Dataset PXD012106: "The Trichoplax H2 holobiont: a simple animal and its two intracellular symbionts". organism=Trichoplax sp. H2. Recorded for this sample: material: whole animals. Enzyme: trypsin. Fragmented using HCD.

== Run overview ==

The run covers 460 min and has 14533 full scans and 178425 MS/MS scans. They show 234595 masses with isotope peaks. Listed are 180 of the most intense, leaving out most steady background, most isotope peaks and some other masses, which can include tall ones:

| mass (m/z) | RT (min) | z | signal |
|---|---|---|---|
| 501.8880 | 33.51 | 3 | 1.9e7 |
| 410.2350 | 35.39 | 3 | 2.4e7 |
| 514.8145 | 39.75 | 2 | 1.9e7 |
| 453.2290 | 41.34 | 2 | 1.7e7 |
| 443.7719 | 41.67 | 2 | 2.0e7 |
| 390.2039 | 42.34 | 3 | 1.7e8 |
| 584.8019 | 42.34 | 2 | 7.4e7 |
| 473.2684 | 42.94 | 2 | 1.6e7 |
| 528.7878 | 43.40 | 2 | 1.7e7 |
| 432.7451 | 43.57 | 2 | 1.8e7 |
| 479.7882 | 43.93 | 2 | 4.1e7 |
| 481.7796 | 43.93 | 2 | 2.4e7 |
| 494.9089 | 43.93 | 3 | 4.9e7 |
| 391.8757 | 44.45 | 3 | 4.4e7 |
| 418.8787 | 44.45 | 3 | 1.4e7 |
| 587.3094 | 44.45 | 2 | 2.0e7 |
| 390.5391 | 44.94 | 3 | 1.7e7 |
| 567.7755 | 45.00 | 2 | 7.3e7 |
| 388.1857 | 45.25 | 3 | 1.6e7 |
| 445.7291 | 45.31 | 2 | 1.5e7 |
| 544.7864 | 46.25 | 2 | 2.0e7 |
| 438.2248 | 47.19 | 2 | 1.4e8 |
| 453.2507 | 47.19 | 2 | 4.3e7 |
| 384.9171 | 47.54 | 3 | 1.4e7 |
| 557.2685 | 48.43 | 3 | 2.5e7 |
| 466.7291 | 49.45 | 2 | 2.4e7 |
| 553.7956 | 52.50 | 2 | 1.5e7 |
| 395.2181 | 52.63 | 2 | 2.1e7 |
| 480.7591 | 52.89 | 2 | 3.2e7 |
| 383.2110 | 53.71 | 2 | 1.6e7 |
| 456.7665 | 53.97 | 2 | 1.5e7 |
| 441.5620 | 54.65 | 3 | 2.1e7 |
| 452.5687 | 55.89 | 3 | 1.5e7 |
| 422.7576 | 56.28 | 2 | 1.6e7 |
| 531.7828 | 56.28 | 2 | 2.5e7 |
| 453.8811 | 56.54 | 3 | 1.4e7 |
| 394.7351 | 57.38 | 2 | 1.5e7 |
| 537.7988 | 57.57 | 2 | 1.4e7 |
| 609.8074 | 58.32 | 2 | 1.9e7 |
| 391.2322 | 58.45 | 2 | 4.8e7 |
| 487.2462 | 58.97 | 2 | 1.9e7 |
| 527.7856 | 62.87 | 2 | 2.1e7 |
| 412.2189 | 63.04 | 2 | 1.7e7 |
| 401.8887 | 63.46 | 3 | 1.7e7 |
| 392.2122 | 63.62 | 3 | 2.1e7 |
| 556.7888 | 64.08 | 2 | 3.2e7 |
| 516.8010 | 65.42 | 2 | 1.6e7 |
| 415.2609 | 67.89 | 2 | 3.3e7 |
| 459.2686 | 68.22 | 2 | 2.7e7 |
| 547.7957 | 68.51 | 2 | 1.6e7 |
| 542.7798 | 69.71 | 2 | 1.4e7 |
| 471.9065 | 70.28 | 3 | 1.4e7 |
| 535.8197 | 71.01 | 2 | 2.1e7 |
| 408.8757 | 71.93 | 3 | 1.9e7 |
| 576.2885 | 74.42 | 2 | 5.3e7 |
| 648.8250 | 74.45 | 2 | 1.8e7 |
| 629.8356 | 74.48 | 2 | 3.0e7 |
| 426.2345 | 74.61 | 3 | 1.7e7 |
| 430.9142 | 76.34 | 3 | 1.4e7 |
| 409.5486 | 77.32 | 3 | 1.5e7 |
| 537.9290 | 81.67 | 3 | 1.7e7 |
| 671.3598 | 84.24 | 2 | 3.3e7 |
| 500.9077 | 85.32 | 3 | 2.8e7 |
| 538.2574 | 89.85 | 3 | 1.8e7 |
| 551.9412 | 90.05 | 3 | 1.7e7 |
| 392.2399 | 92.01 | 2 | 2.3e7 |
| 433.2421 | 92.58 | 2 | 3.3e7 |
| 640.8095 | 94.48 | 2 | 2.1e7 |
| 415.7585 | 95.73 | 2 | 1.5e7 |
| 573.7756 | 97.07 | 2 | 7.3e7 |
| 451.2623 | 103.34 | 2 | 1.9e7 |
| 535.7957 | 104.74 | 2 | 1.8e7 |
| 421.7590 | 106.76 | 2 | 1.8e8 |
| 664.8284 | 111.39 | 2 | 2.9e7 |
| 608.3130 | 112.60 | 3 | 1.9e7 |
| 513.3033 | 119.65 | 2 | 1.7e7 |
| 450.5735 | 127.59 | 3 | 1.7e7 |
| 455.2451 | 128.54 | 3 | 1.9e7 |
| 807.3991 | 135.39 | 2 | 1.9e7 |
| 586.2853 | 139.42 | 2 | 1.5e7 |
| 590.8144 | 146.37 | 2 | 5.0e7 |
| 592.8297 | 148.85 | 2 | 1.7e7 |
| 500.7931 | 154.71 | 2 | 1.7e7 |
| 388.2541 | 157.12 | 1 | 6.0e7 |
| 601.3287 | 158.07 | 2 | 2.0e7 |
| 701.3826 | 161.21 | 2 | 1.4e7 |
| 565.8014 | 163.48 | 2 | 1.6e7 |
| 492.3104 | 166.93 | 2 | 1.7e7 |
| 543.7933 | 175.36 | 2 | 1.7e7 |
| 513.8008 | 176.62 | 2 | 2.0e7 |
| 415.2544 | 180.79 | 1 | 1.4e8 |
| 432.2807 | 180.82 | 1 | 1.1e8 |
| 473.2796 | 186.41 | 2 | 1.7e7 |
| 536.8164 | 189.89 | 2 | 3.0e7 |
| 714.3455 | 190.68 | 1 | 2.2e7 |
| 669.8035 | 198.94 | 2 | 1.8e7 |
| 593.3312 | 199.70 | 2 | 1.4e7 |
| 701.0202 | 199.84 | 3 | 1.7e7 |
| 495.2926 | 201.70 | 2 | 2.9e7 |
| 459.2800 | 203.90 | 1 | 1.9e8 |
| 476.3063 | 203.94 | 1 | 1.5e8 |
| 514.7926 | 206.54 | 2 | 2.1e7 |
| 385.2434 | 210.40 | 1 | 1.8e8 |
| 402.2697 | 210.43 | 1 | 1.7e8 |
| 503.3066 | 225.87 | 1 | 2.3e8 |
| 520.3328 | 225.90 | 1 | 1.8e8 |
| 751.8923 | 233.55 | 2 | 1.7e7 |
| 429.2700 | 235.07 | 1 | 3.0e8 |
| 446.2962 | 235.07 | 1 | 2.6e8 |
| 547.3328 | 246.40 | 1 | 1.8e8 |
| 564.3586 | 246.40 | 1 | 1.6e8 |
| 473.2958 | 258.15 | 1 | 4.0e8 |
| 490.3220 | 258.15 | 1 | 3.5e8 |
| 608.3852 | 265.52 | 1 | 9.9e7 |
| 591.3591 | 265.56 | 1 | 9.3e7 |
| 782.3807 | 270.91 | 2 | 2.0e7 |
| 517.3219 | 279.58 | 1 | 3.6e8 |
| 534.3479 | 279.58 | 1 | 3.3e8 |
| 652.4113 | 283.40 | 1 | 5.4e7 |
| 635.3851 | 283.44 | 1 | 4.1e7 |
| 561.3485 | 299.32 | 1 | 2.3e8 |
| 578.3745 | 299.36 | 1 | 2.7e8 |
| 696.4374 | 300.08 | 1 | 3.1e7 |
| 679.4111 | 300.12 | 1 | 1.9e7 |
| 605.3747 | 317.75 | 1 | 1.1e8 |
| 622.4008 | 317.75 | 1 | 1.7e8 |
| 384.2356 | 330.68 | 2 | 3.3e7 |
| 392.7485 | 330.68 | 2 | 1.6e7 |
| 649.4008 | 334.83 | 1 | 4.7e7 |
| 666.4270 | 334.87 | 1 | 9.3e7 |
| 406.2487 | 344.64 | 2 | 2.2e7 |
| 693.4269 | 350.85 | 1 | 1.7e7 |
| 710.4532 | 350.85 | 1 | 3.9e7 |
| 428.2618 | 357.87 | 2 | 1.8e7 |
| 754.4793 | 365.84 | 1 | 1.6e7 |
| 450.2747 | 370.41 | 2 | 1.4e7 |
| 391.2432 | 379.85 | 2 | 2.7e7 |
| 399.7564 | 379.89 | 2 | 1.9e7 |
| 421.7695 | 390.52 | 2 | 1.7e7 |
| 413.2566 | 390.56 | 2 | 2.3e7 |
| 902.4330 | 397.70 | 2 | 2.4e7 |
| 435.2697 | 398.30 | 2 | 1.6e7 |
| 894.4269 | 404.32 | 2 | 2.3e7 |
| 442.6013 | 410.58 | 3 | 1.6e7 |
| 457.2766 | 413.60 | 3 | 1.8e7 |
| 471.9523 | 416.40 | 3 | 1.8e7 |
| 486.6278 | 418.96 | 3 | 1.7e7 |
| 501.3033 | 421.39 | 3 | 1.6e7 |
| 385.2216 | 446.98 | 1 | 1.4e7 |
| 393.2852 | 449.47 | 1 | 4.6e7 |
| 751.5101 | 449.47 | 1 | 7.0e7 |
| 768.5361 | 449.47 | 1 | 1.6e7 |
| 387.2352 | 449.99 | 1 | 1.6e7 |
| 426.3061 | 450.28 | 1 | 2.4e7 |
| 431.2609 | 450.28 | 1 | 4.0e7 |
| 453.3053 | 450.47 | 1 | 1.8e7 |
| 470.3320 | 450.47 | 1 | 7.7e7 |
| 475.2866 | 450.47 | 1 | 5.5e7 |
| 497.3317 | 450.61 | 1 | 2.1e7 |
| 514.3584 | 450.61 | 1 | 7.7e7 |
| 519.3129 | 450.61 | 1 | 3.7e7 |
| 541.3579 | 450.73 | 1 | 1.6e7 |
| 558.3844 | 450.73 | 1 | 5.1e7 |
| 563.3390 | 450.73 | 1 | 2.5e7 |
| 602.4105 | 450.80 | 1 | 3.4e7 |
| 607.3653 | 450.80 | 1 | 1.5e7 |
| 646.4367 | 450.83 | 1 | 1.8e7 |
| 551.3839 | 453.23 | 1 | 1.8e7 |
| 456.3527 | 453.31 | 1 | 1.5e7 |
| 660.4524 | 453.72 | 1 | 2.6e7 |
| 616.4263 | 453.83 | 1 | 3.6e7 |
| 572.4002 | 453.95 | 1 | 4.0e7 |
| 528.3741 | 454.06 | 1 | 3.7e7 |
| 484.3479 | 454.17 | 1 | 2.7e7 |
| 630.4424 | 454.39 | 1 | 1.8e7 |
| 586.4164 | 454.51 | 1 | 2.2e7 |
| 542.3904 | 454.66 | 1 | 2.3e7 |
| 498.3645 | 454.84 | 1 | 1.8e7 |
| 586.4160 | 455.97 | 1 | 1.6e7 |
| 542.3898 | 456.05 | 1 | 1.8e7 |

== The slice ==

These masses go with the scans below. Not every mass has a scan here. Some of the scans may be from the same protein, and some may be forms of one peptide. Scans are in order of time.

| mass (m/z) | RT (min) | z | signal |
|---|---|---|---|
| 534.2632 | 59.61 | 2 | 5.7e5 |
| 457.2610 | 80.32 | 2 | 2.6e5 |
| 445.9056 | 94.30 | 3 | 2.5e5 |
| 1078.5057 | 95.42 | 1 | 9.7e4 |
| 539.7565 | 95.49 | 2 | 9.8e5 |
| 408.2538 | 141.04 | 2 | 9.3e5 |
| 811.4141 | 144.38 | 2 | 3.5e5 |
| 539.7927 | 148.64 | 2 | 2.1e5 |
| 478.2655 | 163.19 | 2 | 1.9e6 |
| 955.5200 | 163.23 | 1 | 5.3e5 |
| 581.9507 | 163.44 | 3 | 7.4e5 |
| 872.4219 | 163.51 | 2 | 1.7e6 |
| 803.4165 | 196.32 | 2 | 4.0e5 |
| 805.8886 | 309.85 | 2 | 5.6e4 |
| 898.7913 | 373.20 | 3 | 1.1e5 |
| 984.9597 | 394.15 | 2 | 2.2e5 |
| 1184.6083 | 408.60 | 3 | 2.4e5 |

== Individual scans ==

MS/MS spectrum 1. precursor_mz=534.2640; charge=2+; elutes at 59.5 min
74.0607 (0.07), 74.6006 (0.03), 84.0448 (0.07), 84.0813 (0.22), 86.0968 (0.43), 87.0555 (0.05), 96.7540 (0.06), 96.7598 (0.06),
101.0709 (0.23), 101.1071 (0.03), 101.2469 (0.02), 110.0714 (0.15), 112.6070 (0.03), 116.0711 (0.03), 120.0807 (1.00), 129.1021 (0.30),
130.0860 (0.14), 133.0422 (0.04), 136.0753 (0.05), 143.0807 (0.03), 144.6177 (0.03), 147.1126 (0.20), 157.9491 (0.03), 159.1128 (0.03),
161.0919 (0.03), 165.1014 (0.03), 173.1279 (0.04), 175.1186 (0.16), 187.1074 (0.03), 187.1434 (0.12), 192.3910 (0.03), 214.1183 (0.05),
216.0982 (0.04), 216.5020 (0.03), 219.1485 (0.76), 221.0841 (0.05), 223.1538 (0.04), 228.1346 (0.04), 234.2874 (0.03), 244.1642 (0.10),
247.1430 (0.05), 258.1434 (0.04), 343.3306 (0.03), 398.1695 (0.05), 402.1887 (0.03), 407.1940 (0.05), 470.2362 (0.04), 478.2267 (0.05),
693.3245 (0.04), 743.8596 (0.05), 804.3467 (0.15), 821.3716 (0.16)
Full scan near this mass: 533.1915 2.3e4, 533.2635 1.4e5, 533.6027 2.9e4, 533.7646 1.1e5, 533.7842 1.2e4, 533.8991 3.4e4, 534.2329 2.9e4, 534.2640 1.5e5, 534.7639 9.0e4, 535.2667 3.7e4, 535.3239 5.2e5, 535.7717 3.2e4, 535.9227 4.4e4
Interpretation: FVQNTAMEK, 99%
Protein: N-acyl-aliphatic-L-amino acid amidohydrolase (TRIADDRAFT_50344, B3RWV3, Trichoplax adhaerens)
Interpreted peaks:
74.0607 (0.07) immonium T, 74.6006 (0.03) ?, 84.0448 (0.07) immonium E-H2O, 84.0813 (0.22) immonium K-NH3, 86.0968 (0.43) ?, 87.0555 (0.05) immonium N, 96.7540 (0.06) ?, 96.7598 (0.06) ?,
101.0709 (0.23) immonium Q, 101.1071 (0.03) immonium K, 101.2469 (0.02) ?, 110.0714 (0.15) ?, 112.6070 (0.03) ?, 116.0711 (0.03) ?, 120.0807 (1.00) immonium F, 129.1021 (0.30) y1-H2O,
130.0860 (0.14) y1-NH3, 133.0422 (0.04) ?, 136.0753 (0.05) ?, 143.0807 (0.03) ?, 144.6177 (0.03) ?, 147.1126 (0.20) y1, 157.9491 (0.03) ?, 159.1128 (0.03) ?,
161.0919 (0.03) ?, 165.1014 (0.03) ?, 173.1279 (0.04) ?, 175.1186 (0.16) ?, 187.1074 (0.03) ?, 187.1434 (0.12) ?, 192.3910 (0.03) ?, 214.1183 (0.05) ?,
216.0982 (0.04) internal-NT, 216.5020 (0.03) ?, 219.1485 (0.76) a2, 221.0841 (0.05) ?, 223.1538 (0.04) ?, 228.1346 (0.04) internal-VQ, 234.2874 (0.03) ?, 244.1642 (0.10) ?,
247.1430 (0.05) b2, 258.1434 (0.04) y2-H2O, 343.3306 (0.03) ?, 398.1695 (0.05) ?, 402.1887 (0.03) y7-H2O 2+, 407.1940 (0.05) y3, 470.2362 (0.04) ?, 478.2267 (0.05) y4,
693.3245 (0.04) y6, 743.8596 (0.05) ?, 804.3467 (0.15) y7-NH3, 821.3716 (0.16) y7

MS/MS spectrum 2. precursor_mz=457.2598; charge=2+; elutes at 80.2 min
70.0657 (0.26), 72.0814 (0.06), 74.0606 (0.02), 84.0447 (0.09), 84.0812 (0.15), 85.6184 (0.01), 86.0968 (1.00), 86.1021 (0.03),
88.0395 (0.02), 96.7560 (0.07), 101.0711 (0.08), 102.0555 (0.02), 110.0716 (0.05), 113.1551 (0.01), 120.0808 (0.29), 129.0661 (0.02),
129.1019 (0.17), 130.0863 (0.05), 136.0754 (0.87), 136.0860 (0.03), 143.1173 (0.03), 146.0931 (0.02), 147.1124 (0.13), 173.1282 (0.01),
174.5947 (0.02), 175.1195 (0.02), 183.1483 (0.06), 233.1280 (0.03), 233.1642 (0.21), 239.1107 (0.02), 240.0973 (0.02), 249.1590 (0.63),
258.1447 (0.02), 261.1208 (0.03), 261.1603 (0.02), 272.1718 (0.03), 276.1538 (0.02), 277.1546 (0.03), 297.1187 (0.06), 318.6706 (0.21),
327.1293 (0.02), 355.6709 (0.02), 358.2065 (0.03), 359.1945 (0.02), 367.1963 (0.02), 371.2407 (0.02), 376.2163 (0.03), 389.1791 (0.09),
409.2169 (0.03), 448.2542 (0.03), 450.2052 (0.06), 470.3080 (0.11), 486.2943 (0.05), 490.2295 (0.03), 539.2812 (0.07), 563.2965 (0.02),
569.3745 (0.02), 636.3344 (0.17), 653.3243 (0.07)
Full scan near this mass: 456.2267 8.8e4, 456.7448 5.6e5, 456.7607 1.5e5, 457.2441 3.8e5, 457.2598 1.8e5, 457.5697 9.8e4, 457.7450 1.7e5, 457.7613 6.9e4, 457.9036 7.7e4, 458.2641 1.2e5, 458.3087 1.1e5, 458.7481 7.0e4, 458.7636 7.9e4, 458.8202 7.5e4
Interpretation: AGDTVVVPR, 90%
Protein: UBC core domain-containing protein (TRIADDRAFT_63282, B3RVT1, Trichoplax adhaerens)
Interpreted peaks:
70.0657 (0.26) immonium P, 72.0814 (0.06) immonium V, 74.0606 (0.02) immonium T, 84.0447 (0.09) ?, 84.0812 (0.15) ?, 85.6184 (0.01) ?, 86.0968 (1.00) ?, 86.1021 (0.03) ?,
88.0395 (0.02) immonium D, 96.7560 (0.07) ?, 101.0711 (0.08) a2, 102.0555 (0.02) ?, 110.0716 (0.05) ?, 113.1551 (0.01) ?, 120.0808 (0.29) ?, 129.0661 (0.02) b2,
129.1019 (0.17) ?, 130.0863 (0.05) ?, 136.0754 (0.87) ?, 136.0860 (0.03) ?, 143.1173 (0.03) ?, 146.0931 (0.02) ?, 147.1124 (0.13) ?, 173.1282 (0.01) ?,
174.5947 (0.02) ?, 175.1195 (0.02) y1, 183.1483 (0.06) ?, 233.1280 (0.03) ?, 233.1642 (0.21) ?, 239.1107 (0.02) ?, 240.0973 (0.02) ?, 249.1590 (0.63) ?,
258.1447 (0.02) ?, 261.1208 (0.03) ?, 261.1603 (0.02) ?, 272.1718 (0.03) y2, 276.1538 (0.02) ?, 277.1546 (0.03) ?, 297.1187 (0.06) ?, 318.6706 (0.21) ?,
327.1293 (0.02) b4-H2O, 355.6709 (0.02) ?, 358.2065 (0.03) ?, 359.1945 (0.02) ?, 367.1963 (0.02) ?, 371.2407 (0.02) y3, 376.2163 (0.03) ?, 389.1791 (0.09) ?,
409.2169 (0.03) ?, 448.2542 (0.03) parent-H2O 2+, 450.2052 (0.06) ?, 470.3080 (0.11) y4, 486.2943 (0.05) ?, 490.2295 (0.03) ?, 539.2812 (0.07) ?, 563.2965 (0.02) ?,
569.3745 (0.02) y5, 636.3344 (0.17) ?, 653.3243 (0.07) ?

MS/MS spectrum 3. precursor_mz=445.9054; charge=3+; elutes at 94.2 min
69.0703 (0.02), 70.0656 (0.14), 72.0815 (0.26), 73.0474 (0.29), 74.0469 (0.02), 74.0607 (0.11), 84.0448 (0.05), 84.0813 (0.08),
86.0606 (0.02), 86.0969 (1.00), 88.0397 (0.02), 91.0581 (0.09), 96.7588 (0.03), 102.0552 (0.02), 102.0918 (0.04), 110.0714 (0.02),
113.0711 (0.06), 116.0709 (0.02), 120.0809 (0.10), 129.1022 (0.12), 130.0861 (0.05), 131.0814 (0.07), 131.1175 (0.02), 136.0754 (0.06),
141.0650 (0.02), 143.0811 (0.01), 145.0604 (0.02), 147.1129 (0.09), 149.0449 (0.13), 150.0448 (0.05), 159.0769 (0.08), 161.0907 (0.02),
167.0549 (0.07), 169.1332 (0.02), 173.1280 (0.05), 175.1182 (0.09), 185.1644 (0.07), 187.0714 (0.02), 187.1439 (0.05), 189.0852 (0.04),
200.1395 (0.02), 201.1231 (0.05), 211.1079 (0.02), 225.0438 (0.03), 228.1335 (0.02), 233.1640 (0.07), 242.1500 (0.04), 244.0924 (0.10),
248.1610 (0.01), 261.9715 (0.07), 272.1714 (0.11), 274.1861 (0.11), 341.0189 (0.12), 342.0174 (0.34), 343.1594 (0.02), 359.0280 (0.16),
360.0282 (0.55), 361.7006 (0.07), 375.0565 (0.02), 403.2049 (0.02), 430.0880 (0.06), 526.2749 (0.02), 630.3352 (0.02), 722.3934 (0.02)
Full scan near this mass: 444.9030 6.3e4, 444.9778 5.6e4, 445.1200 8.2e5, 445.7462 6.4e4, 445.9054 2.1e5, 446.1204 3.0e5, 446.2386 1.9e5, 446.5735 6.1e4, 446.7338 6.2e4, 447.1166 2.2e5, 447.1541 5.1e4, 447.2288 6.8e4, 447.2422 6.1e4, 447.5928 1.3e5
Interpretation: GTINEVPVHDVR, 90%
Protein: Threonyl/alanyl tRNA synthetase SAD domain-containing protein (TRIADDRAFT_20746, B3RQ03, Trichoplax adhaerens)
Interpreted peaks:
69.0703 (0.02) ?, 70.0656 (0.14) immonium P, 72.0815 (0.26) immonium V, 73.0474 (0.29) ?, 74.0469 (0.02) ?, 74.0607 (0.11) immonium T, 84.0448 (0.05) immonium E-H2O, 84.0813 (0.08) ?,
86.0606 (0.02) ?, 86.0969 (1.00) immonium L/I, 88.0397 (0.02) immonium D, 91.0581 (0.09) ?, 96.7588 (0.03) ?, 102.0552 (0.02) immonium E, 102.0918 (0.04) ?, 110.0714 (0.02) immonium H,
113.0711 (0.06) ?, 116.0709 (0.02) ?, 120.0809 (0.10) ?, 129.1022 (0.12) ?, 130.0861 (0.05) ?, 131.0814 (0.07) a2, 131.1175 (0.02) ?, 136.0754 (0.06) ?,
141.0650 (0.02) b2-H2O, 143.0811 (0.01) ?, 145.0604 (0.02) ?, 147.1129 (0.09) ?, 149.0449 (0.13) ?, 150.0448 (0.05) ?, 159.0769 (0.08) b2, 161.0907 (0.02) ?,
167.0549 (0.07) ?, 169.1332 (0.02) ?, 173.1280 (0.05) ?, 175.1182 (0.09) y1, 185.1644 (0.07) ?, 187.0714 (0.02) ?, 187.1439 (0.05) ?, 189.0852 (0.04) ?,
200.1395 (0.02) ?, 201.1231 (0.05) ?, 211.1079 (0.02) ?, 225.0438 (0.03) ?, 228.1335 (0.02) ?, 233.1640 (0.07) ?, 242.1500 (0.04) ?, 244.0924 (0.10) ?,
248.1610 (0.01) ?, 261.9715 (0.07) ?, 272.1714 (0.11) ?, 274.1861 (0.11) y2, 341.0189 (0.12) ?, 342.0174 (0.34) ?, 343.1594 (0.02) internal-NEV, 359.0280 (0.16) ?,
360.0282 (0.55) ?, 361.7006 (0.07) y6 2+, 375.0565 (0.02) ?, 403.2049 (0.02) ?, 430.0880 (0.06) ?, 526.2749 (0.02) y4, 630.3352 (0.02) ?, 722.3934 (0.02) y6

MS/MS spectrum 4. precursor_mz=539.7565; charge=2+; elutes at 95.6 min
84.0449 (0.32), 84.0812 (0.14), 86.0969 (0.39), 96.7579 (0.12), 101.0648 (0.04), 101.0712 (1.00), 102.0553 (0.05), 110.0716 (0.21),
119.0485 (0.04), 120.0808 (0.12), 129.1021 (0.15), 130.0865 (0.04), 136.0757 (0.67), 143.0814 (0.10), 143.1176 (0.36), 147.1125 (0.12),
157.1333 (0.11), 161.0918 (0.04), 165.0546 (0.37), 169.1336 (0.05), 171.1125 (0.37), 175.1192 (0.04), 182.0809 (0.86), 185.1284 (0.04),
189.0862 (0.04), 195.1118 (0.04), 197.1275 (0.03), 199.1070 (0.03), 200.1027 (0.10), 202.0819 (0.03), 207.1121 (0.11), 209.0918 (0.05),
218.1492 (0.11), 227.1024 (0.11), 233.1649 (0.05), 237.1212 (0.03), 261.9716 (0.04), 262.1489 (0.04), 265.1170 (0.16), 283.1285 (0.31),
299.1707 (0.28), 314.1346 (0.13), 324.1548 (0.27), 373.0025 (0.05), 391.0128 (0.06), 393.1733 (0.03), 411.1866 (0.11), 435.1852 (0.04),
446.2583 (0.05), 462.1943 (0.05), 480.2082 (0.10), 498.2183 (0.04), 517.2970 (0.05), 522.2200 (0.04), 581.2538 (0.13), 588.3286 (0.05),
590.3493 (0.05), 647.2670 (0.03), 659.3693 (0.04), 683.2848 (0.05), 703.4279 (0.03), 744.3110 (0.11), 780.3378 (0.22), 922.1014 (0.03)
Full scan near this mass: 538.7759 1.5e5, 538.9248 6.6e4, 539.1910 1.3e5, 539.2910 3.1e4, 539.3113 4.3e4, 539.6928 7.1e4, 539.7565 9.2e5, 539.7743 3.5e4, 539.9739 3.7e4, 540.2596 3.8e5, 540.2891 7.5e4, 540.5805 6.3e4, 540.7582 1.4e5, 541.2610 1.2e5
Interpretation: VAQPPESSTY, 99%
Protein: UBC core domain-containing protein (TRIADDRAFT_63282, B3RVT1, Trichoplax adhaerens)
Interpreted peaks:
84.0449 (0.32) immonium E-H2O, 84.0812 (0.14) ?, 86.0969 (0.39) ?, 96.7579 (0.12) ?, 101.0648 (0.04) ?, 101.0712 (1.00) immonium Q, 102.0553 (0.05) immonium E, 110.0716 (0.21) ?,
119.0485 (0.04) ?, 120.0808 (0.12) ?, 129.1021 (0.15) ?, 130.0865 (0.04) ?, 136.0757 (0.67) immonium Y, 143.0814 (0.10) ?, 143.1176 (0.36) a2, 147.1125 (0.12) ?,
157.1333 (0.11) ?, 161.0918 (0.04) ?, 165.0546 (0.37) ?, 169.1336 (0.05) ?, 171.1125 (0.37) b2, 175.1192 (0.04) ?, 182.0809 (0.86) y1, 185.1284 (0.04) ?,
189.0862 (0.04) ?, 195.1118 (0.04) ?, 197.1275 (0.03) ?, 199.1070 (0.03) ?, 200.1027 (0.10) ?, 202.0819 (0.03) ?, 207.1121 (0.11) ?, 209.0918 (0.05) ?,
218.1492 (0.11) ?, 227.1024 (0.11) ?, 233.1649 (0.05) ?, 237.1212 (0.03) ?, 261.9716 (0.04) ?, 262.1489 (0.04) ?, 265.1170 (0.16) y2-H2O, 283.1285 (0.31) y2,
299.1707 (0.28) b3, 314.1346 (0.13) internal-PES, 324.1548 (0.27) internal-PPE, 373.0025 (0.05) ?, 391.0128 (0.06) ?, 393.1733 (0.03) ?, 411.1866 (0.11) internal-PPES, 435.1852 (0.04) ?,
446.2583 (0.05) ?, 462.1943 (0.05) ?, 480.2082 (0.10) ?, 498.2183 (0.04) internal-PPESS, 517.2970 (0.05) ?, 522.2200 (0.04) ?, 581.2538 (0.13) ?, 588.3286 (0.05) ?,
590.3493 (0.05) ?, 647.2670 (0.03) ?, 659.3693 (0.04) ?, 683.2848 (0.05) y6, 703.4279 (0.03) ?, 744.3110 (0.11) ?, 780.3378 (0.22) y7, 922.1014 (0.03) ?

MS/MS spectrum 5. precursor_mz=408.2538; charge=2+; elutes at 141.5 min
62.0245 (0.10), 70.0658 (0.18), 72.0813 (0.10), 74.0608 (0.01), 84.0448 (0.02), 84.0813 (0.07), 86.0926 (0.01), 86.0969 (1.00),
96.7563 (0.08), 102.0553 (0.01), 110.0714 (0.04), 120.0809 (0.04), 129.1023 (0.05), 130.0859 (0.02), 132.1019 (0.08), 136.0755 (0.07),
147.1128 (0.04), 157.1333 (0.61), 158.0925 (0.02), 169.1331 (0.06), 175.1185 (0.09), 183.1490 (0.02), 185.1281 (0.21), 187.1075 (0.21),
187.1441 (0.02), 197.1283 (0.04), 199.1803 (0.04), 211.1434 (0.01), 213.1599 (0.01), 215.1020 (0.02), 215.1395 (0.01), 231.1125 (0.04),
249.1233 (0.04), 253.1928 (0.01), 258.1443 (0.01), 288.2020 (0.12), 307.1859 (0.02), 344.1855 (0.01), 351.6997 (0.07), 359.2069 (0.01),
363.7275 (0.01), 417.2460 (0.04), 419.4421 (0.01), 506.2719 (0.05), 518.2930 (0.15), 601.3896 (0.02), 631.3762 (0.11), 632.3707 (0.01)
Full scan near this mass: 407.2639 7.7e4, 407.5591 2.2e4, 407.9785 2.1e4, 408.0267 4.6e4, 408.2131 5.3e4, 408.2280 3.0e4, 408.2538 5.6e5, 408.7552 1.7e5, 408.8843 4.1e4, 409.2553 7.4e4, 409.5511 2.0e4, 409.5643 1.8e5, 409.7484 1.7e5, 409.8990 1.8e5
Interpretation: ALLTELR, 98%
Protein: UBC core domain-containing protein (TRIADDRAFT_63282, B3RVT1, Trichoplax adhaerens)
Interpreted peaks:
62.0245 (0.10) ?, 70.0658 (0.18) ?, 72.0813 (0.10) ?, 74.0608 (0.01) immonium T, 84.0448 (0.02) immonium E-H2O, 84.0813 (0.07) ?, 86.0926 (0.01) ?, 86.0969 (1.00) immonium L/I,
96.7563 (0.08) ?, 102.0553 (0.01) immonium E, 110.0714 (0.04) ?, 120.0809 (0.04) ?, 129.1023 (0.05) ?, 130.0859 (0.02) ?, 132.1019 (0.08) ?, 136.0755 (0.07) ?,
147.1128 (0.04) ?, 157.1333 (0.61) a2, 158.0925 (0.02) y1-NH3, 169.1331 (0.06) ?, 175.1185 (0.09) y1, 183.1490 (0.02) ?, 185.1281 (0.21) b2, 187.1075 (0.21) ?,
187.1441 (0.02) internal-LT-CO, 197.1283 (0.04) internal-LT-H2O, 199.1803 (0.04) ?, 211.1434 (0.01) ?, 213.1599 (0.01) ?, 215.1020 (0.02) ?, 215.1395 (0.01) internal-LT, 231.1125 (0.04) ?,
249.1233 (0.04) ?, 253.1928 (0.01) ?, 258.1443 (0.01) ?, 288.2020 (0.12) y2, 307.1859 (0.02) y5-H2O 2+, 344.1855 (0.01) ?, 351.6997 (0.07) ?, 359.2069 (0.01) ?,
363.7275 (0.01) y6-H2O 2+, 417.2460 (0.04) y3, 419.4421 (0.01) ?, 506.2719 (0.05) ?, 518.2930 (0.15) y4, 601.3896 (0.02) ?, 631.3762 (0.11) y5, 632.3707 (0.01) ?

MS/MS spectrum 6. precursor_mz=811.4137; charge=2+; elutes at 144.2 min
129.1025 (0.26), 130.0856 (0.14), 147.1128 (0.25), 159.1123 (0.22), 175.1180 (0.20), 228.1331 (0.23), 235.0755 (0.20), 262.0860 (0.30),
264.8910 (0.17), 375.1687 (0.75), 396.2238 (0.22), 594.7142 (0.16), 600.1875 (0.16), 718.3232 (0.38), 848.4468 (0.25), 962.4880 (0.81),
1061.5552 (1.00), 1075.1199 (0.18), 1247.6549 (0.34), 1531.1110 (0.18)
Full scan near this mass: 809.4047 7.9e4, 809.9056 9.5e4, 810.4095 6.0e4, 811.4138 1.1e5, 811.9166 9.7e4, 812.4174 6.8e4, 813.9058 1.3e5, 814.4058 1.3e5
Interpretation: INM[Oxidation]SVVNSSTGEVLR, 90%
Protein: UBC core domain-containing protein (TRIADDRAFT_63282, B3RVT1, Trichoplax adhaerens)
Interpreted peaks:
129.1025 (0.26) ?, 130.0856 (0.14) ?, 147.1128 (0.25) ?, 159.1123 (0.22) ?, 175.1180 (0.20) y1, 228.1331 (0.23) b2, 235.0755 (0.20) internal-M[Oxidation]S, 262.0860 (0.30) internal-NM[Oxidation],
264.8910 (0.17) ?, 375.1687 (0.75) b3, 396.2238 (0.22) ?, 594.7142 (0.16) ?, 600.1875 (0.16) ?, 718.3232 (0.38) ?, 848.4468 (0.25) y8, 962.4880 (0.81) y9,
1061.5552 (1.00) y10, 1075.1199 (0.18) ?, 1247.6549 (0.34) y12, 1531.1110 (0.18) ?

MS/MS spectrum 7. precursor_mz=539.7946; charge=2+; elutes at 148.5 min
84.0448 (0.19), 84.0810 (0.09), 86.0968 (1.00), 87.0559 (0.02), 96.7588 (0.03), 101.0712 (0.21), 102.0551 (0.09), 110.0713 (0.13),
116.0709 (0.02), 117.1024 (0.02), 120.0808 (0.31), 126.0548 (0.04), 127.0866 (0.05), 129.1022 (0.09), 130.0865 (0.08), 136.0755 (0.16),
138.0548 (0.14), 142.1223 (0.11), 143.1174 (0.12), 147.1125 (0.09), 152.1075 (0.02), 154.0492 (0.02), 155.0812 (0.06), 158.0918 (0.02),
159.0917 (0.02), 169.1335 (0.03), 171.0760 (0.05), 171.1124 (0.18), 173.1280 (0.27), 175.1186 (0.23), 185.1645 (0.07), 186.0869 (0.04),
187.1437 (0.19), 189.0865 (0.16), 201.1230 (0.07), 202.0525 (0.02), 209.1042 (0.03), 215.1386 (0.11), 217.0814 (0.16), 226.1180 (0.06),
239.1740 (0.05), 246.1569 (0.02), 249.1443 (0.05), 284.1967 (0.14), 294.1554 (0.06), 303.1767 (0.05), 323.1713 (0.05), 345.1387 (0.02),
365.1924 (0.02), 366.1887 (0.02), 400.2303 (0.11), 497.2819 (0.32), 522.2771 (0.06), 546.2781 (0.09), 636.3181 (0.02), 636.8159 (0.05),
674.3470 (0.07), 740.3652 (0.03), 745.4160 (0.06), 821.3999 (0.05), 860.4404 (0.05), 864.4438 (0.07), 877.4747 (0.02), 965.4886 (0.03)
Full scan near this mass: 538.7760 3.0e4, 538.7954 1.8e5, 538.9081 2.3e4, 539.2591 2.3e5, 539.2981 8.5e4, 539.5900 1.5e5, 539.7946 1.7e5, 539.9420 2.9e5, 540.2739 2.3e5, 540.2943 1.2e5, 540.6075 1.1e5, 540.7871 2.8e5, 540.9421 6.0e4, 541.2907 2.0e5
Interpretation: unassigned

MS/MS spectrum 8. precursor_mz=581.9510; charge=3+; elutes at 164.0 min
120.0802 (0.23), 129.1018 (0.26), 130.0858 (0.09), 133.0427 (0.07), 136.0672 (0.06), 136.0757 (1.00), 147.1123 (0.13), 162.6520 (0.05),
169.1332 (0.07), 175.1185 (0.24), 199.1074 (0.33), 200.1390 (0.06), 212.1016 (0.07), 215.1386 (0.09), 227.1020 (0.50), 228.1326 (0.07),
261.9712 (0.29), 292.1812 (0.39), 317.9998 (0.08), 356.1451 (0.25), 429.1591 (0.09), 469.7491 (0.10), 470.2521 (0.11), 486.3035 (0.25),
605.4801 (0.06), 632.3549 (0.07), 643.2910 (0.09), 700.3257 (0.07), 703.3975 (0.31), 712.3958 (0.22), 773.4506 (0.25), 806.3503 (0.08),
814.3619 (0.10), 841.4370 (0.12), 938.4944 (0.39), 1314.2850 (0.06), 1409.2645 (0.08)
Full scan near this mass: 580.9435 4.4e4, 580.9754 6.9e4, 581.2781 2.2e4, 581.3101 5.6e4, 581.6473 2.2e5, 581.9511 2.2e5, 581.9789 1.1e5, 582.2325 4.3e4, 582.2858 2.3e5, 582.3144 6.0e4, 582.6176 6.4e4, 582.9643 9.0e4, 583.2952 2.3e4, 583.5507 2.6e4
Interpretation: LTC[Carbamidomethyl]GPNYPEEPPTIR, 99%
Protein: UBC core domain-containing protein (TRIADDRAFT_63282, B3RVT1, Trichoplax adhaerens)
Interpreted peaks:
120.0802 (0.23) ?, 129.1018 (0.26) ?, 130.0858 (0.09) ?, 133.0427 (0.07) immonium C(cam), 136.0672 (0.06) ?, 136.0757 (1.00) immonium Y, 147.1123 (0.13) ?, 162.6520 (0.05) ?,
169.1332 (0.07) ?, 175.1185 (0.24) y1, 199.1074 (0.33) internal-PT, 200.1390 (0.06) ?, 212.1016 (0.07) internal-PN, 215.1386 (0.09) b2, 227.1020 (0.50) internal-PE, 228.1326 (0.07) ?,
261.9712 (0.29) ?, 292.1812 (0.39) y5 2+, 317.9998 (0.08) ?, 356.1451 (0.25) internal-PEE, 429.1591 (0.09) ?, 469.7491 (0.10) y8 2+, 470.2521 (0.11) y8 2+ 13C, 486.3035 (0.25) y4,
605.4801 (0.06) ?, 632.3549 (0.07) ?, 643.2910 (0.09) b6, 700.3257 (0.07) ?, 703.3975 (0.31) ?, 712.3958 (0.22) y6, 773.4506 (0.25) ?, 806.3503 (0.08) b7,
814.3619 (0.10) ?, 841.4370 (0.12) y7, 938.4944 (0.39) y8, 1314.2850 (0.06) ?, 1409.2645 (0.08) ?

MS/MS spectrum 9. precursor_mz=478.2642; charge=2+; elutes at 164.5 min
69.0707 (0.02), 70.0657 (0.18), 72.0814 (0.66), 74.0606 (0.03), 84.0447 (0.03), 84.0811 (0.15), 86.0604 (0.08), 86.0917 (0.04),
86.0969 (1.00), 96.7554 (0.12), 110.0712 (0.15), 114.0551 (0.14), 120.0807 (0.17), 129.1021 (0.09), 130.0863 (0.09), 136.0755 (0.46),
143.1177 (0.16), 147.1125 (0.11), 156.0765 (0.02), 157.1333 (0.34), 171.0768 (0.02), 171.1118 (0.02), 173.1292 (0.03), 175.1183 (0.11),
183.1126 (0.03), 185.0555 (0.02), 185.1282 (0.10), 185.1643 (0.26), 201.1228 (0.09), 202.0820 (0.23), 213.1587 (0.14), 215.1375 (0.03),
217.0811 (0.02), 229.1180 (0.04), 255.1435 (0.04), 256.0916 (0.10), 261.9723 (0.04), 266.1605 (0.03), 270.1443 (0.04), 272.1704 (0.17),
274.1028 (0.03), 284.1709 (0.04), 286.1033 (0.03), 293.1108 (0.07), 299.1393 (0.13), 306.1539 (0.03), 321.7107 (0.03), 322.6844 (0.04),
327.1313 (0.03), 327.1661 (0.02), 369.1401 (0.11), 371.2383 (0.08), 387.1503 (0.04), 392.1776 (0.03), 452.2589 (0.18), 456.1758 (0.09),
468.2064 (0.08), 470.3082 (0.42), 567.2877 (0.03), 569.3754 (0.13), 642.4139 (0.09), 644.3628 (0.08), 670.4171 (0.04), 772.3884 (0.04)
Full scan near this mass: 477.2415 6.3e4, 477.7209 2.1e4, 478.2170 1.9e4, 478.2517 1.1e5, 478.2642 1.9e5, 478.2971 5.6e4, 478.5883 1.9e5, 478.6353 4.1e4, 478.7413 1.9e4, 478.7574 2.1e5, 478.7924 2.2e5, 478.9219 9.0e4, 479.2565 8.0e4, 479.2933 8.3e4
Relative to scan 2, the neutral mass is about 42.01 Da heavier. Shared peaks include scan 2's y1, y2, y3, y4 and y5. Moved by the same mass: scan 2's b2 to 171.0768.
Interpretation: [Acetyl]-AGDTVVVPR, 99%
Protein: UBC core domain-containing protein (TRIADDRAFT_63282, B3RVT1, Trichoplax adhaerens)
Interpreted peaks:
69.0707 (0.02) ?, 70.0657 (0.18) immonium P, 72.0814 (0.66) immonium V, 74.0606 (0.03) immonium T, 84.0447 (0.03) ?, 84.0811 (0.15) ?, 86.0604 (0.08) a1, 86.0917 (0.04) ?,
86.0969 (1.00) ?, 96.7554 (0.12) ?, 110.0712 (0.15) ?, 114.0551 (0.14) b1, 120.0807 (0.17) ?, 129.1021 (0.09) ?, 130.0863 (0.09) ?, 136.0755 (0.46) ?,
143.1177 (0.16) ?, 147.1125 (0.11) ?, 156.0765 (0.02) ?, 157.1333 (0.34) ?, 171.0768 (0.02) b2, 171.1118 (0.02) ?, 173.1292 (0.03) ?, 175.1183 (0.11) y1,
183.1126 (0.03) ?, 185.0555 (0.02) ?, 185.1282 (0.10) ?, 185.1643 (0.26) ?, 201.1228 (0.09) ?, 202.0820 (0.23) ?, 213.1587 (0.14) ?, 215.1375 (0.03) ?,
217.0811 (0.02) ?, 229.1180 (0.04) ?, 255.1435 (0.04) y2-NH3, 256.0916 (0.10) internal-GDT-H2O, 261.9723 (0.04) ?, 266.1605 (0.03) ?, 270.1443 (0.04) ?, 272.1704 (0.17) y2,
274.1028 (0.03) internal-GDT, 284.1709 (0.04) ?, 286.1033 (0.03) b3, 293.1108 (0.07) ?, 299.1393 (0.13) ?, 306.1539 (0.03) ?, 321.7107 (0.03) ?, 322.6844 (0.04) ?,
327.1313 (0.03) ?, 327.1661 (0.02) ?, 369.1401 (0.11) b4-H2O, 371.2383 (0.08) y3, 387.1503 (0.04) b4, 392.1776 (0.03) ?, 452.2589 (0.18) ?, 456.1758 (0.09) ?,
468.2064 (0.08) b5-H2O, 470.3082 (0.42) y4, 567.2877 (0.03) ?, 569.3754 (0.13) y5, 642.4139 (0.09) ?, 644.3628 (0.08) ?, 670.4171 (0.04) y6, 772.3884 (0.04) ?

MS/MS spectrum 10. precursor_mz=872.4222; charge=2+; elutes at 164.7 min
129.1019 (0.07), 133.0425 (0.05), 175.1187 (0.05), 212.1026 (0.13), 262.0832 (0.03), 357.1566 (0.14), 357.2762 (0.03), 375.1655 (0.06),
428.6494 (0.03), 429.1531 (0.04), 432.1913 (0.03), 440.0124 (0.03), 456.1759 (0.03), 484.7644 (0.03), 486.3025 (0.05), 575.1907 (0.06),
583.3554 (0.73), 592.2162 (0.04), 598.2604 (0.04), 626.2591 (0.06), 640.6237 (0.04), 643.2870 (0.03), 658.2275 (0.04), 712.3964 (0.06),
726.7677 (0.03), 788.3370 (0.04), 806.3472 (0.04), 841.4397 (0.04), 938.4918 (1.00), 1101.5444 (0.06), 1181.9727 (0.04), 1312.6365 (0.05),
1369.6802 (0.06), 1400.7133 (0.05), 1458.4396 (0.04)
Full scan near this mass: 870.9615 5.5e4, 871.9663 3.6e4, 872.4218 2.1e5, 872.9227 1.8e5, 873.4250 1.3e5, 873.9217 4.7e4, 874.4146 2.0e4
The same neutral mass as scan 8, in a different charge state. The peaks in common include scan 8's b6, b7, y1, y4, y6, y7 and y8.
Interpretation: LTC[Carbamidomethyl]GPNYPEEPPTIR, 99%
Protein: UBC core domain-containing protein (TRIADDRAFT_63282, B3RVT1, Trichoplax adhaerens)
Interpreted peaks:
129.1019 (0.07) ?, 133.0425 (0.05) immonium C(cam), 175.1187 (0.05) y1, 212.1026 (0.13) internal-PN, 262.0832 (0.03) internal-TC[Carbamidomethyl], 357.1566 (0.14) b3-H2O, 357.2762 (0.03) ?, 375.1655 (0.06) b3,
428.6494 (0.03) ?, 429.1531 (0.04) internal-C[Carbamidomethyl]GPN, 432.1913 (0.03) b4, 440.0124 (0.03) ?, 456.1759 (0.03) ?, 484.7644 (0.03) ?, 486.3025 (0.05) y4, 575.1907 (0.06) ?,
583.3554 (0.73) y5, 592.2162 (0.04) ?, 598.2604 (0.04) ?, 626.2591 (0.06) b6-NH3, 640.6237 (0.04) ?, 643.2870 (0.03) b6, 658.2275 (0.04) ?, 712.3964 (0.06) y6,
726.7677 (0.03) ?, 788.3370 (0.04) b7-H2O, 806.3472 (0.04) b7, 841.4397 (0.04) y7, 938.4918 (1.00) y8, 1101.5444 (0.06) y9, 1181.9727 (0.04) ?, 1312.6365 (0.05) y11,
1369.6802 (0.06) y12, 1400.7133 (0.05) ?, 1458.4396 (0.04) ?

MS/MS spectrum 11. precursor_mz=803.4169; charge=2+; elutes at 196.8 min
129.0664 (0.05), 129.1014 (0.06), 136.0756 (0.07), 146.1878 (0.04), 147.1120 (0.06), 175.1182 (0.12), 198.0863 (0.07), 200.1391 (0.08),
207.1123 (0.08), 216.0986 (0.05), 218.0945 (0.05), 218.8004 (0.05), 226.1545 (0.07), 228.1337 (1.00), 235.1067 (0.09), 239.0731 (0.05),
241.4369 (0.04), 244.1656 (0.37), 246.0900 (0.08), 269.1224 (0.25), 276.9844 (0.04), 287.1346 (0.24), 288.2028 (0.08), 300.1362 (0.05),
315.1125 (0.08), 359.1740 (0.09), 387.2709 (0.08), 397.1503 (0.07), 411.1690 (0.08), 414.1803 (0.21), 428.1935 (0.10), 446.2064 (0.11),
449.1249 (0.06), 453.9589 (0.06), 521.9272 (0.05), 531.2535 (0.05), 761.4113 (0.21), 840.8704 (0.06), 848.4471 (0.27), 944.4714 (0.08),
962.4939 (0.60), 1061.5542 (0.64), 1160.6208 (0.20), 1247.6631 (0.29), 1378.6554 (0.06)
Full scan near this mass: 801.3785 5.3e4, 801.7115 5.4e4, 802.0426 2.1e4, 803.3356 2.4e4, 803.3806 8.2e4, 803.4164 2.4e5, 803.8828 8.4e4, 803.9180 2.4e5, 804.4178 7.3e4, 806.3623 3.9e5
Compared with scan 6, this peptide measures about 15.99 Da lighter. Shared peaks include scan 6's b2, y1, y8, y9, y10 and y12. Shifted by that mass: that scan's b3 to 359.1740.
Interpretation: INMSVVNSSTGEVLR, 99%
Protein: UBC core domain-containing protein (TRIADDRAFT_63282, B3RVT1, Trichoplax adhaerens)
Interpreted peaks:
129.0664 (0.05) ?, 129.1014 (0.06) ?, 136.0756 (0.07) ?, 146.1878 (0.04) ?, 147.1120 (0.06) ?, 175.1182 (0.12) y1, 198.0863 (0.07) ?, 200.1391 (0.08) a2,
207.1123 (0.08) ?, 216.0986 (0.05) ?, 218.0945 (0.05) internal-NM-CO, 218.8004 (0.05) ?, 226.1545 (0.07) ?, 228.1337 (1.00) b2, 235.1067 (0.09) ?, 239.0731 (0.05) ?,
241.4369 (0.04) ?, 244.1656 (0.37) ?, 246.0900 (0.08) internal-NM, 269.1224 (0.25) ?, 276.9844 (0.04) ?, 287.1346 (0.24) ?, 288.2028 (0.08) y2, 300.1362 (0.05) ?,
315.1125 (0.08) ?, 359.1740 (0.09) b3, 387.2709 (0.08) y3, 397.1503 (0.07) ?, 411.1690 (0.08) ?, 414.1803 (0.21) ?, 428.1935 (0.10) b4-H2O, 446.2064 (0.11) b4,
449.1249 (0.06) ?, 453.9589 (0.06) ?, 521.9272 (0.05) ?, 531.2535 (0.05) ?, 761.4113 (0.21) y7, 840.8704 (0.06) ?, 848.4471 (0.27) y8, 944.4714 (0.08) y9-H2O,
962.4939 (0.60) y9, 1061.5542 (0.64) y10, 1160.6208 (0.20) y11, 1247.6631 (0.29) y12, 1378.6554 (0.06) ?

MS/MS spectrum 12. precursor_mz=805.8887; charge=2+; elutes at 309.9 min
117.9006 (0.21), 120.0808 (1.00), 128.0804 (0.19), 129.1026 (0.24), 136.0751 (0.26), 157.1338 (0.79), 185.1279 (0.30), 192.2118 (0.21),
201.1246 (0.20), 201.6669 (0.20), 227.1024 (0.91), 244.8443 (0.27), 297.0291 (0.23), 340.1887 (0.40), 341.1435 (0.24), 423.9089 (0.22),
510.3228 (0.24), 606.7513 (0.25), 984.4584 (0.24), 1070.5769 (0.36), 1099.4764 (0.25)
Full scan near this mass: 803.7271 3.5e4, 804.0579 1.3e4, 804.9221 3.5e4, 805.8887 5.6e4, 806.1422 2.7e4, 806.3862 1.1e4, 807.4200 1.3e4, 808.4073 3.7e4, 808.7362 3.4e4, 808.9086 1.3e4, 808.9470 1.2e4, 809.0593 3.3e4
Interpretation: LALDVDFQEFEER, 90%
Protein: N-acyl-aliphatic-L-amino acid amidohydrolase (TRIADDRAFT_50344, B3RWV3, Trichoplax adhaerens)
Interpreted peaks:
117.9006 (0.21) ?, 120.0808 (1.00) immonium F, 128.0804 (0.19) ?, 129.1026 (0.24) ?, 136.0751 (0.26) ?, 157.1338 (0.79) a2, 185.1279 (0.30) b2, 192.2118 (0.21) ?,
201.1246 (0.20) ?, 201.6669 (0.20) ?, 227.1024 (0.91) ?, 244.8443 (0.27) ?, 297.0291 (0.23) ?, 340.1887 (0.40) ?, 341.1435 (0.24) ?, 423.9089 (0.22) ?,
510.3228 (0.24) ?, 606.7513 (0.25) ?, 984.4584 (0.24) y7, 1070.5769 (0.36) ?, 1099.4764 (0.25) y8

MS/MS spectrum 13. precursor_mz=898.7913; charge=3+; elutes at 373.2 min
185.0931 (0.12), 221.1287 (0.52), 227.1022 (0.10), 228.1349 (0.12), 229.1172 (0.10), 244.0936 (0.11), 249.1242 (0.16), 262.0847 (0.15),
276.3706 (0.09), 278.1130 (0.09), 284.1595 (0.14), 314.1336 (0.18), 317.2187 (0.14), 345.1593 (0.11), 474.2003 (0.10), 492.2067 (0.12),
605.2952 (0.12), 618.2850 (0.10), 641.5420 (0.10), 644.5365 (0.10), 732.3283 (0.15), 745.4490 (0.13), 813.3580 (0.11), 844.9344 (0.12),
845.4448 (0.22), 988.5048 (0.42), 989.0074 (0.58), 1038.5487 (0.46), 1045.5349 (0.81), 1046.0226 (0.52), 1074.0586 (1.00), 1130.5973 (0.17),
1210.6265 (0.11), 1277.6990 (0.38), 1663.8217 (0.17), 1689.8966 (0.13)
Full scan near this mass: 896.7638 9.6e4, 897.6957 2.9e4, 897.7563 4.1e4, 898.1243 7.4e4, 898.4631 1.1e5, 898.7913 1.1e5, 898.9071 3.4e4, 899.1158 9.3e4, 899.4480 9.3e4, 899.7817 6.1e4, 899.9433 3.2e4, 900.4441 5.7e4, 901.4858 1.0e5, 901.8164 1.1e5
Interpretation: none found

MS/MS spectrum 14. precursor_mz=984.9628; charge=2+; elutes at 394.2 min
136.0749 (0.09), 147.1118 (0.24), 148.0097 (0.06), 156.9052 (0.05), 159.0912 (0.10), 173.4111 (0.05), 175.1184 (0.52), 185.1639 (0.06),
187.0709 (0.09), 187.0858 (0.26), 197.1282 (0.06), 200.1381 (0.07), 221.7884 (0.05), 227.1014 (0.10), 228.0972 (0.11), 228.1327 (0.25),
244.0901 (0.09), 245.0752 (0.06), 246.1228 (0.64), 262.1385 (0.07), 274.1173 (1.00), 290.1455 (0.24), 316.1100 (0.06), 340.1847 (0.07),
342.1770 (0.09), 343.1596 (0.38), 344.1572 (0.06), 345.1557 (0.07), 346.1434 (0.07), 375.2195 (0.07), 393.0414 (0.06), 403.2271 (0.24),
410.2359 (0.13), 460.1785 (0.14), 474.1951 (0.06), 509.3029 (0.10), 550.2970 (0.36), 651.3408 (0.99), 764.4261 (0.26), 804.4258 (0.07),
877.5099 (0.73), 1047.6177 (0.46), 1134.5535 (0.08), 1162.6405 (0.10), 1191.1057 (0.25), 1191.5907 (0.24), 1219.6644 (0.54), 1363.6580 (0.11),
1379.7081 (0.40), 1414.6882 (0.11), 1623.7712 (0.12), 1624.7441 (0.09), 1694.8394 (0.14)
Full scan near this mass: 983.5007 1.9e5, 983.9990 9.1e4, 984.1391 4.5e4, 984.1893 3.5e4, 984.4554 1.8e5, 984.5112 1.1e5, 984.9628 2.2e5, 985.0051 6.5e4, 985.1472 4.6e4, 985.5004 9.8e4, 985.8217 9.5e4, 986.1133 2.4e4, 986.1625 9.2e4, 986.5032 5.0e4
Interpretation: SWADEC[Carbamidomethyl]GDGILITFIDR as its M+1 isotope, 99%
Protein: N-acyl-aliphatic-L-amino acid amidohydrolase (TRIADDRAFT_50344, B3RWV3, Trichoplax adhaerens)
Interpreted peaks:
136.0749 (0.09) ?, 147.1118 (0.24) ?, 148.0097 (0.06) ?, 156.9052 (0.05) ?, 159.0912 (0.10) immonium W, 173.4111 (0.05) ?, 175.1184 (0.52) y1, 185.1639 (0.06) ?,
187.0709 (0.09) internal-AD, 187.0858 (0.26) ?, 197.1282 (0.06) ?, 200.1381 (0.07) ?, 221.7884 (0.05) ?, 227.1014 (0.10) ?, 228.0972 (0.11) ?, 228.1327 (0.25) ?,
244.0901 (0.09) ?, 245.0752 (0.06) internal-DE, 246.1228 (0.64) a2, 262.1385 (0.07) ?, 274.1173 (1.00) b2, 290.1455 (0.24) y2, 316.1100 (0.06) ?, 340.1847 (0.07) ?,
342.1770 (0.09) ?, 343.1596 (0.38) internal-GDGI, 344.1572 (0.06) ?, 345.1557 (0.07) b3, 346.1434 (0.07) ?, 375.2195 (0.07) ?, 393.0414 (0.06) ?, 403.2271 (0.24) y3,
410.2359 (0.13) ?, 460.1785 (0.14) b4, 474.1951 (0.06) ?, 509.3029 (0.10) ?, 550.2970 (0.36) y4, 651.3408 (0.99) y5, 764.4261 (0.26) y6, 804.4258 (0.07) ?,
877.5099 (0.73) y7, 1047.6177 (0.46) y9, 1134.5535 (0.08) ?, 1162.6405 (0.10) y10, 1191.1057 (0.25) ?, 1191.5907 (0.24) ?, 1219.6644 (0.54) y11, 1363.6580 (0.11) ?,
1379.7081 (0.40) y12, 1414.6882 (0.11) ?, 1623.7712 (0.12) y14, 1624.7441 (0.09) ?, 1694.8394 (0.14) ?

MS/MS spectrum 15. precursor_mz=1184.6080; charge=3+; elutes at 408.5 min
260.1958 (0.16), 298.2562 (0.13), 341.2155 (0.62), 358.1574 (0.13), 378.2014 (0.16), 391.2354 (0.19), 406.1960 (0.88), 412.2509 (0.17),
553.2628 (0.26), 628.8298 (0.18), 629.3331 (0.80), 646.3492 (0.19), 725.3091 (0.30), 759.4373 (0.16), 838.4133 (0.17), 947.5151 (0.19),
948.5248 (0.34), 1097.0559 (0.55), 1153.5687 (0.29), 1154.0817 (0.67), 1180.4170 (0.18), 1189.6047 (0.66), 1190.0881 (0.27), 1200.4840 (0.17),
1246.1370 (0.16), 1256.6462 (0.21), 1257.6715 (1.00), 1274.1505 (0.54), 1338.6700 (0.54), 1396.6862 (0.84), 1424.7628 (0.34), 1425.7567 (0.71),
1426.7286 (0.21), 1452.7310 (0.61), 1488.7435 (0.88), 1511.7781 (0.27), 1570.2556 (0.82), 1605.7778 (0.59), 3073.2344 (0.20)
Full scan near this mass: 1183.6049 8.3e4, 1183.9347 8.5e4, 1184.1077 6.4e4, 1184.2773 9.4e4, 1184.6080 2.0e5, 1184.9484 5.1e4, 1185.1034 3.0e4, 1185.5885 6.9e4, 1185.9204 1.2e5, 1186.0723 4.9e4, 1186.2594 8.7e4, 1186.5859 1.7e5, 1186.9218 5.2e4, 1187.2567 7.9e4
Interpretation: LNIAYALDEGLANPTEEFIVYN[Deamidated]SERPIWGVR as its M+1 isotope, 85%; else another sequence or form, 15%
Protein: N-acyl-aliphatic-L-amino acid amidohydrolase (TRIADDRAFT_50344, B3RWV3, Trichoplax adhaerens)
Interpreted peaks:
260.1958 (0.16) ?, 298.2562 (0.13) ?, 341.2155 (0.62) b3, 358.1574 (0.13) ?, 378.2014 (0.16) ?, 391.2354 (0.19) ?, 406.1960 (0.88) ?, 412.2509 (0.17) b4,
553.2628 (0.26) ?, 628.8298 (0.18) ?, 629.3331 (0.80) b6-NH3, 646.3492 (0.19) b6, 725.3091 (0.30) ?, 759.4373 (0.16) b7, 838.4133 (0.17) ?, 947.5151 (0.19) ?,
948.5248 (0.34) ?, 1097.0559 (0.55) y18 2+, 1153.5687 (0.29) ?, 1154.0817 (0.67) y19 2+, 1180.4170 (0.18) ?, 1189.6047 (0.66) y20 2+, 1190.0881 (0.27) ?, 1200.4840 (0.17) ?,
1246.1370 (0.16) y21 2+, 1256.6462 (0.21) ?, 1257.6715 (1.00) ?, 1274.1505 (0.54) ?, 1338.6700 (0.54) ?, 1396.6862 (0.84) y24 2+, 1424.7628 (0.34) ?, 1425.7567 (0.71) ?,
1426.7286 (0.21) ?, 1452.7310 (0.61) ?, 1488.7435 (0.88) y26 2+, 1511.7781 (0.27) ?, 1570.2556 (0.82) y27 2+, 1605.7778 (0.59) y28 2+, 3073.2344 (0.20) ?

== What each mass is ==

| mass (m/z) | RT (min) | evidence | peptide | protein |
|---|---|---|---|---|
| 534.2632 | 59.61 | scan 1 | FVQNTAMEK | N-acyl-aliphatic-L-amino acid amidohydrolase (B3RWV3) |
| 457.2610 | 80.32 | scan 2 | AGDTVVVPR | UBC core domain-containing protein (B3RVT1) |
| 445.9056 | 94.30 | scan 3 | GTINEVPVHDVR | Threonyl/alanyl tRNA synthetase SAD domain-containing protein (B3RQ03) |
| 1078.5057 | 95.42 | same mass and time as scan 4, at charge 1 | VAQPPESSTY | UBC core domain-containing protein (B3RVT1) |
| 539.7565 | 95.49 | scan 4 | VAQPPESSTY | UBC core domain-containing protein (B3RVT1) |
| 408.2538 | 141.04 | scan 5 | ALLTELR | UBC core domain-containing protein (B3RVT1) |
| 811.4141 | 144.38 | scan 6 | INM[Oxidation]SVVNSSTGEVLR | UBC core domain-containing protein (B3RVT1) |
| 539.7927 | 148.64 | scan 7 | unknown | - |
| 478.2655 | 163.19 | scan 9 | [Acetyl]-AGDTVVVPR | UBC core domain-containing protein (B3RVT1) |
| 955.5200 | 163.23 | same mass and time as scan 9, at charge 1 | [Acetyl]-AGDTVVVPR | UBC core domain-containing protein (B3RVT1) |
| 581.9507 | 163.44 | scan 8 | LTC[Carbamidomethyl]GPNYPEEPPTIR | UBC core domain-containing protein (B3RVT1) |
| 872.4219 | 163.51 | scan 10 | LTC[Carbamidomethyl]GPNYPEEPPTIR | UBC core domain-containing protein (B3RVT1) |
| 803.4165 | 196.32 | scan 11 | INMSVVNSSTGEVLR | UBC core domain-containing protein (B3RVT1) |
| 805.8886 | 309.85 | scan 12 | LALDVDFQEFEER | N-acyl-aliphatic-L-amino acid amidohydrolase (B3RWV3) |
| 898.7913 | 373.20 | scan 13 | unknown | - |
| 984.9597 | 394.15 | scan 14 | SWADEC[Carbamidomethyl]GDGILITFIDR as its M+1 isotope | N-acyl-aliphatic-L-amino acid amidohydrolase (B3RWV3) |
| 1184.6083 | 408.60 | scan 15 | LNIAYALDEGLANPTEEFIVYN[Deamidated]SERPIWGVR as its M+1 isotope | N-acyl-aliphatic-L-amino acid amidohydrolase (B3RWV3) |

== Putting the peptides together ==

- Scans 1, 12, 14 and 15: 4 peptides of N-acyl-aliphatic-L-amino acid amidohydrolase (TRIADDRAFT_50344, B3RWV3, Trichoplax adhaerens). These scans cover residues 162-192, 205-213, 271-283 and 286-302 of its 396 residues.
- Scans 2, 4, 5, 6, 8, 9, 10 and 11: 5 peptides of UBC core domain-containing protein (TRIADDRAFT_63282, B3RVT1, Trichoplax adhaerens). These scans cover residues 2-10, 66-80, 85-99, 116-122 and 133-142 of its 142 residues.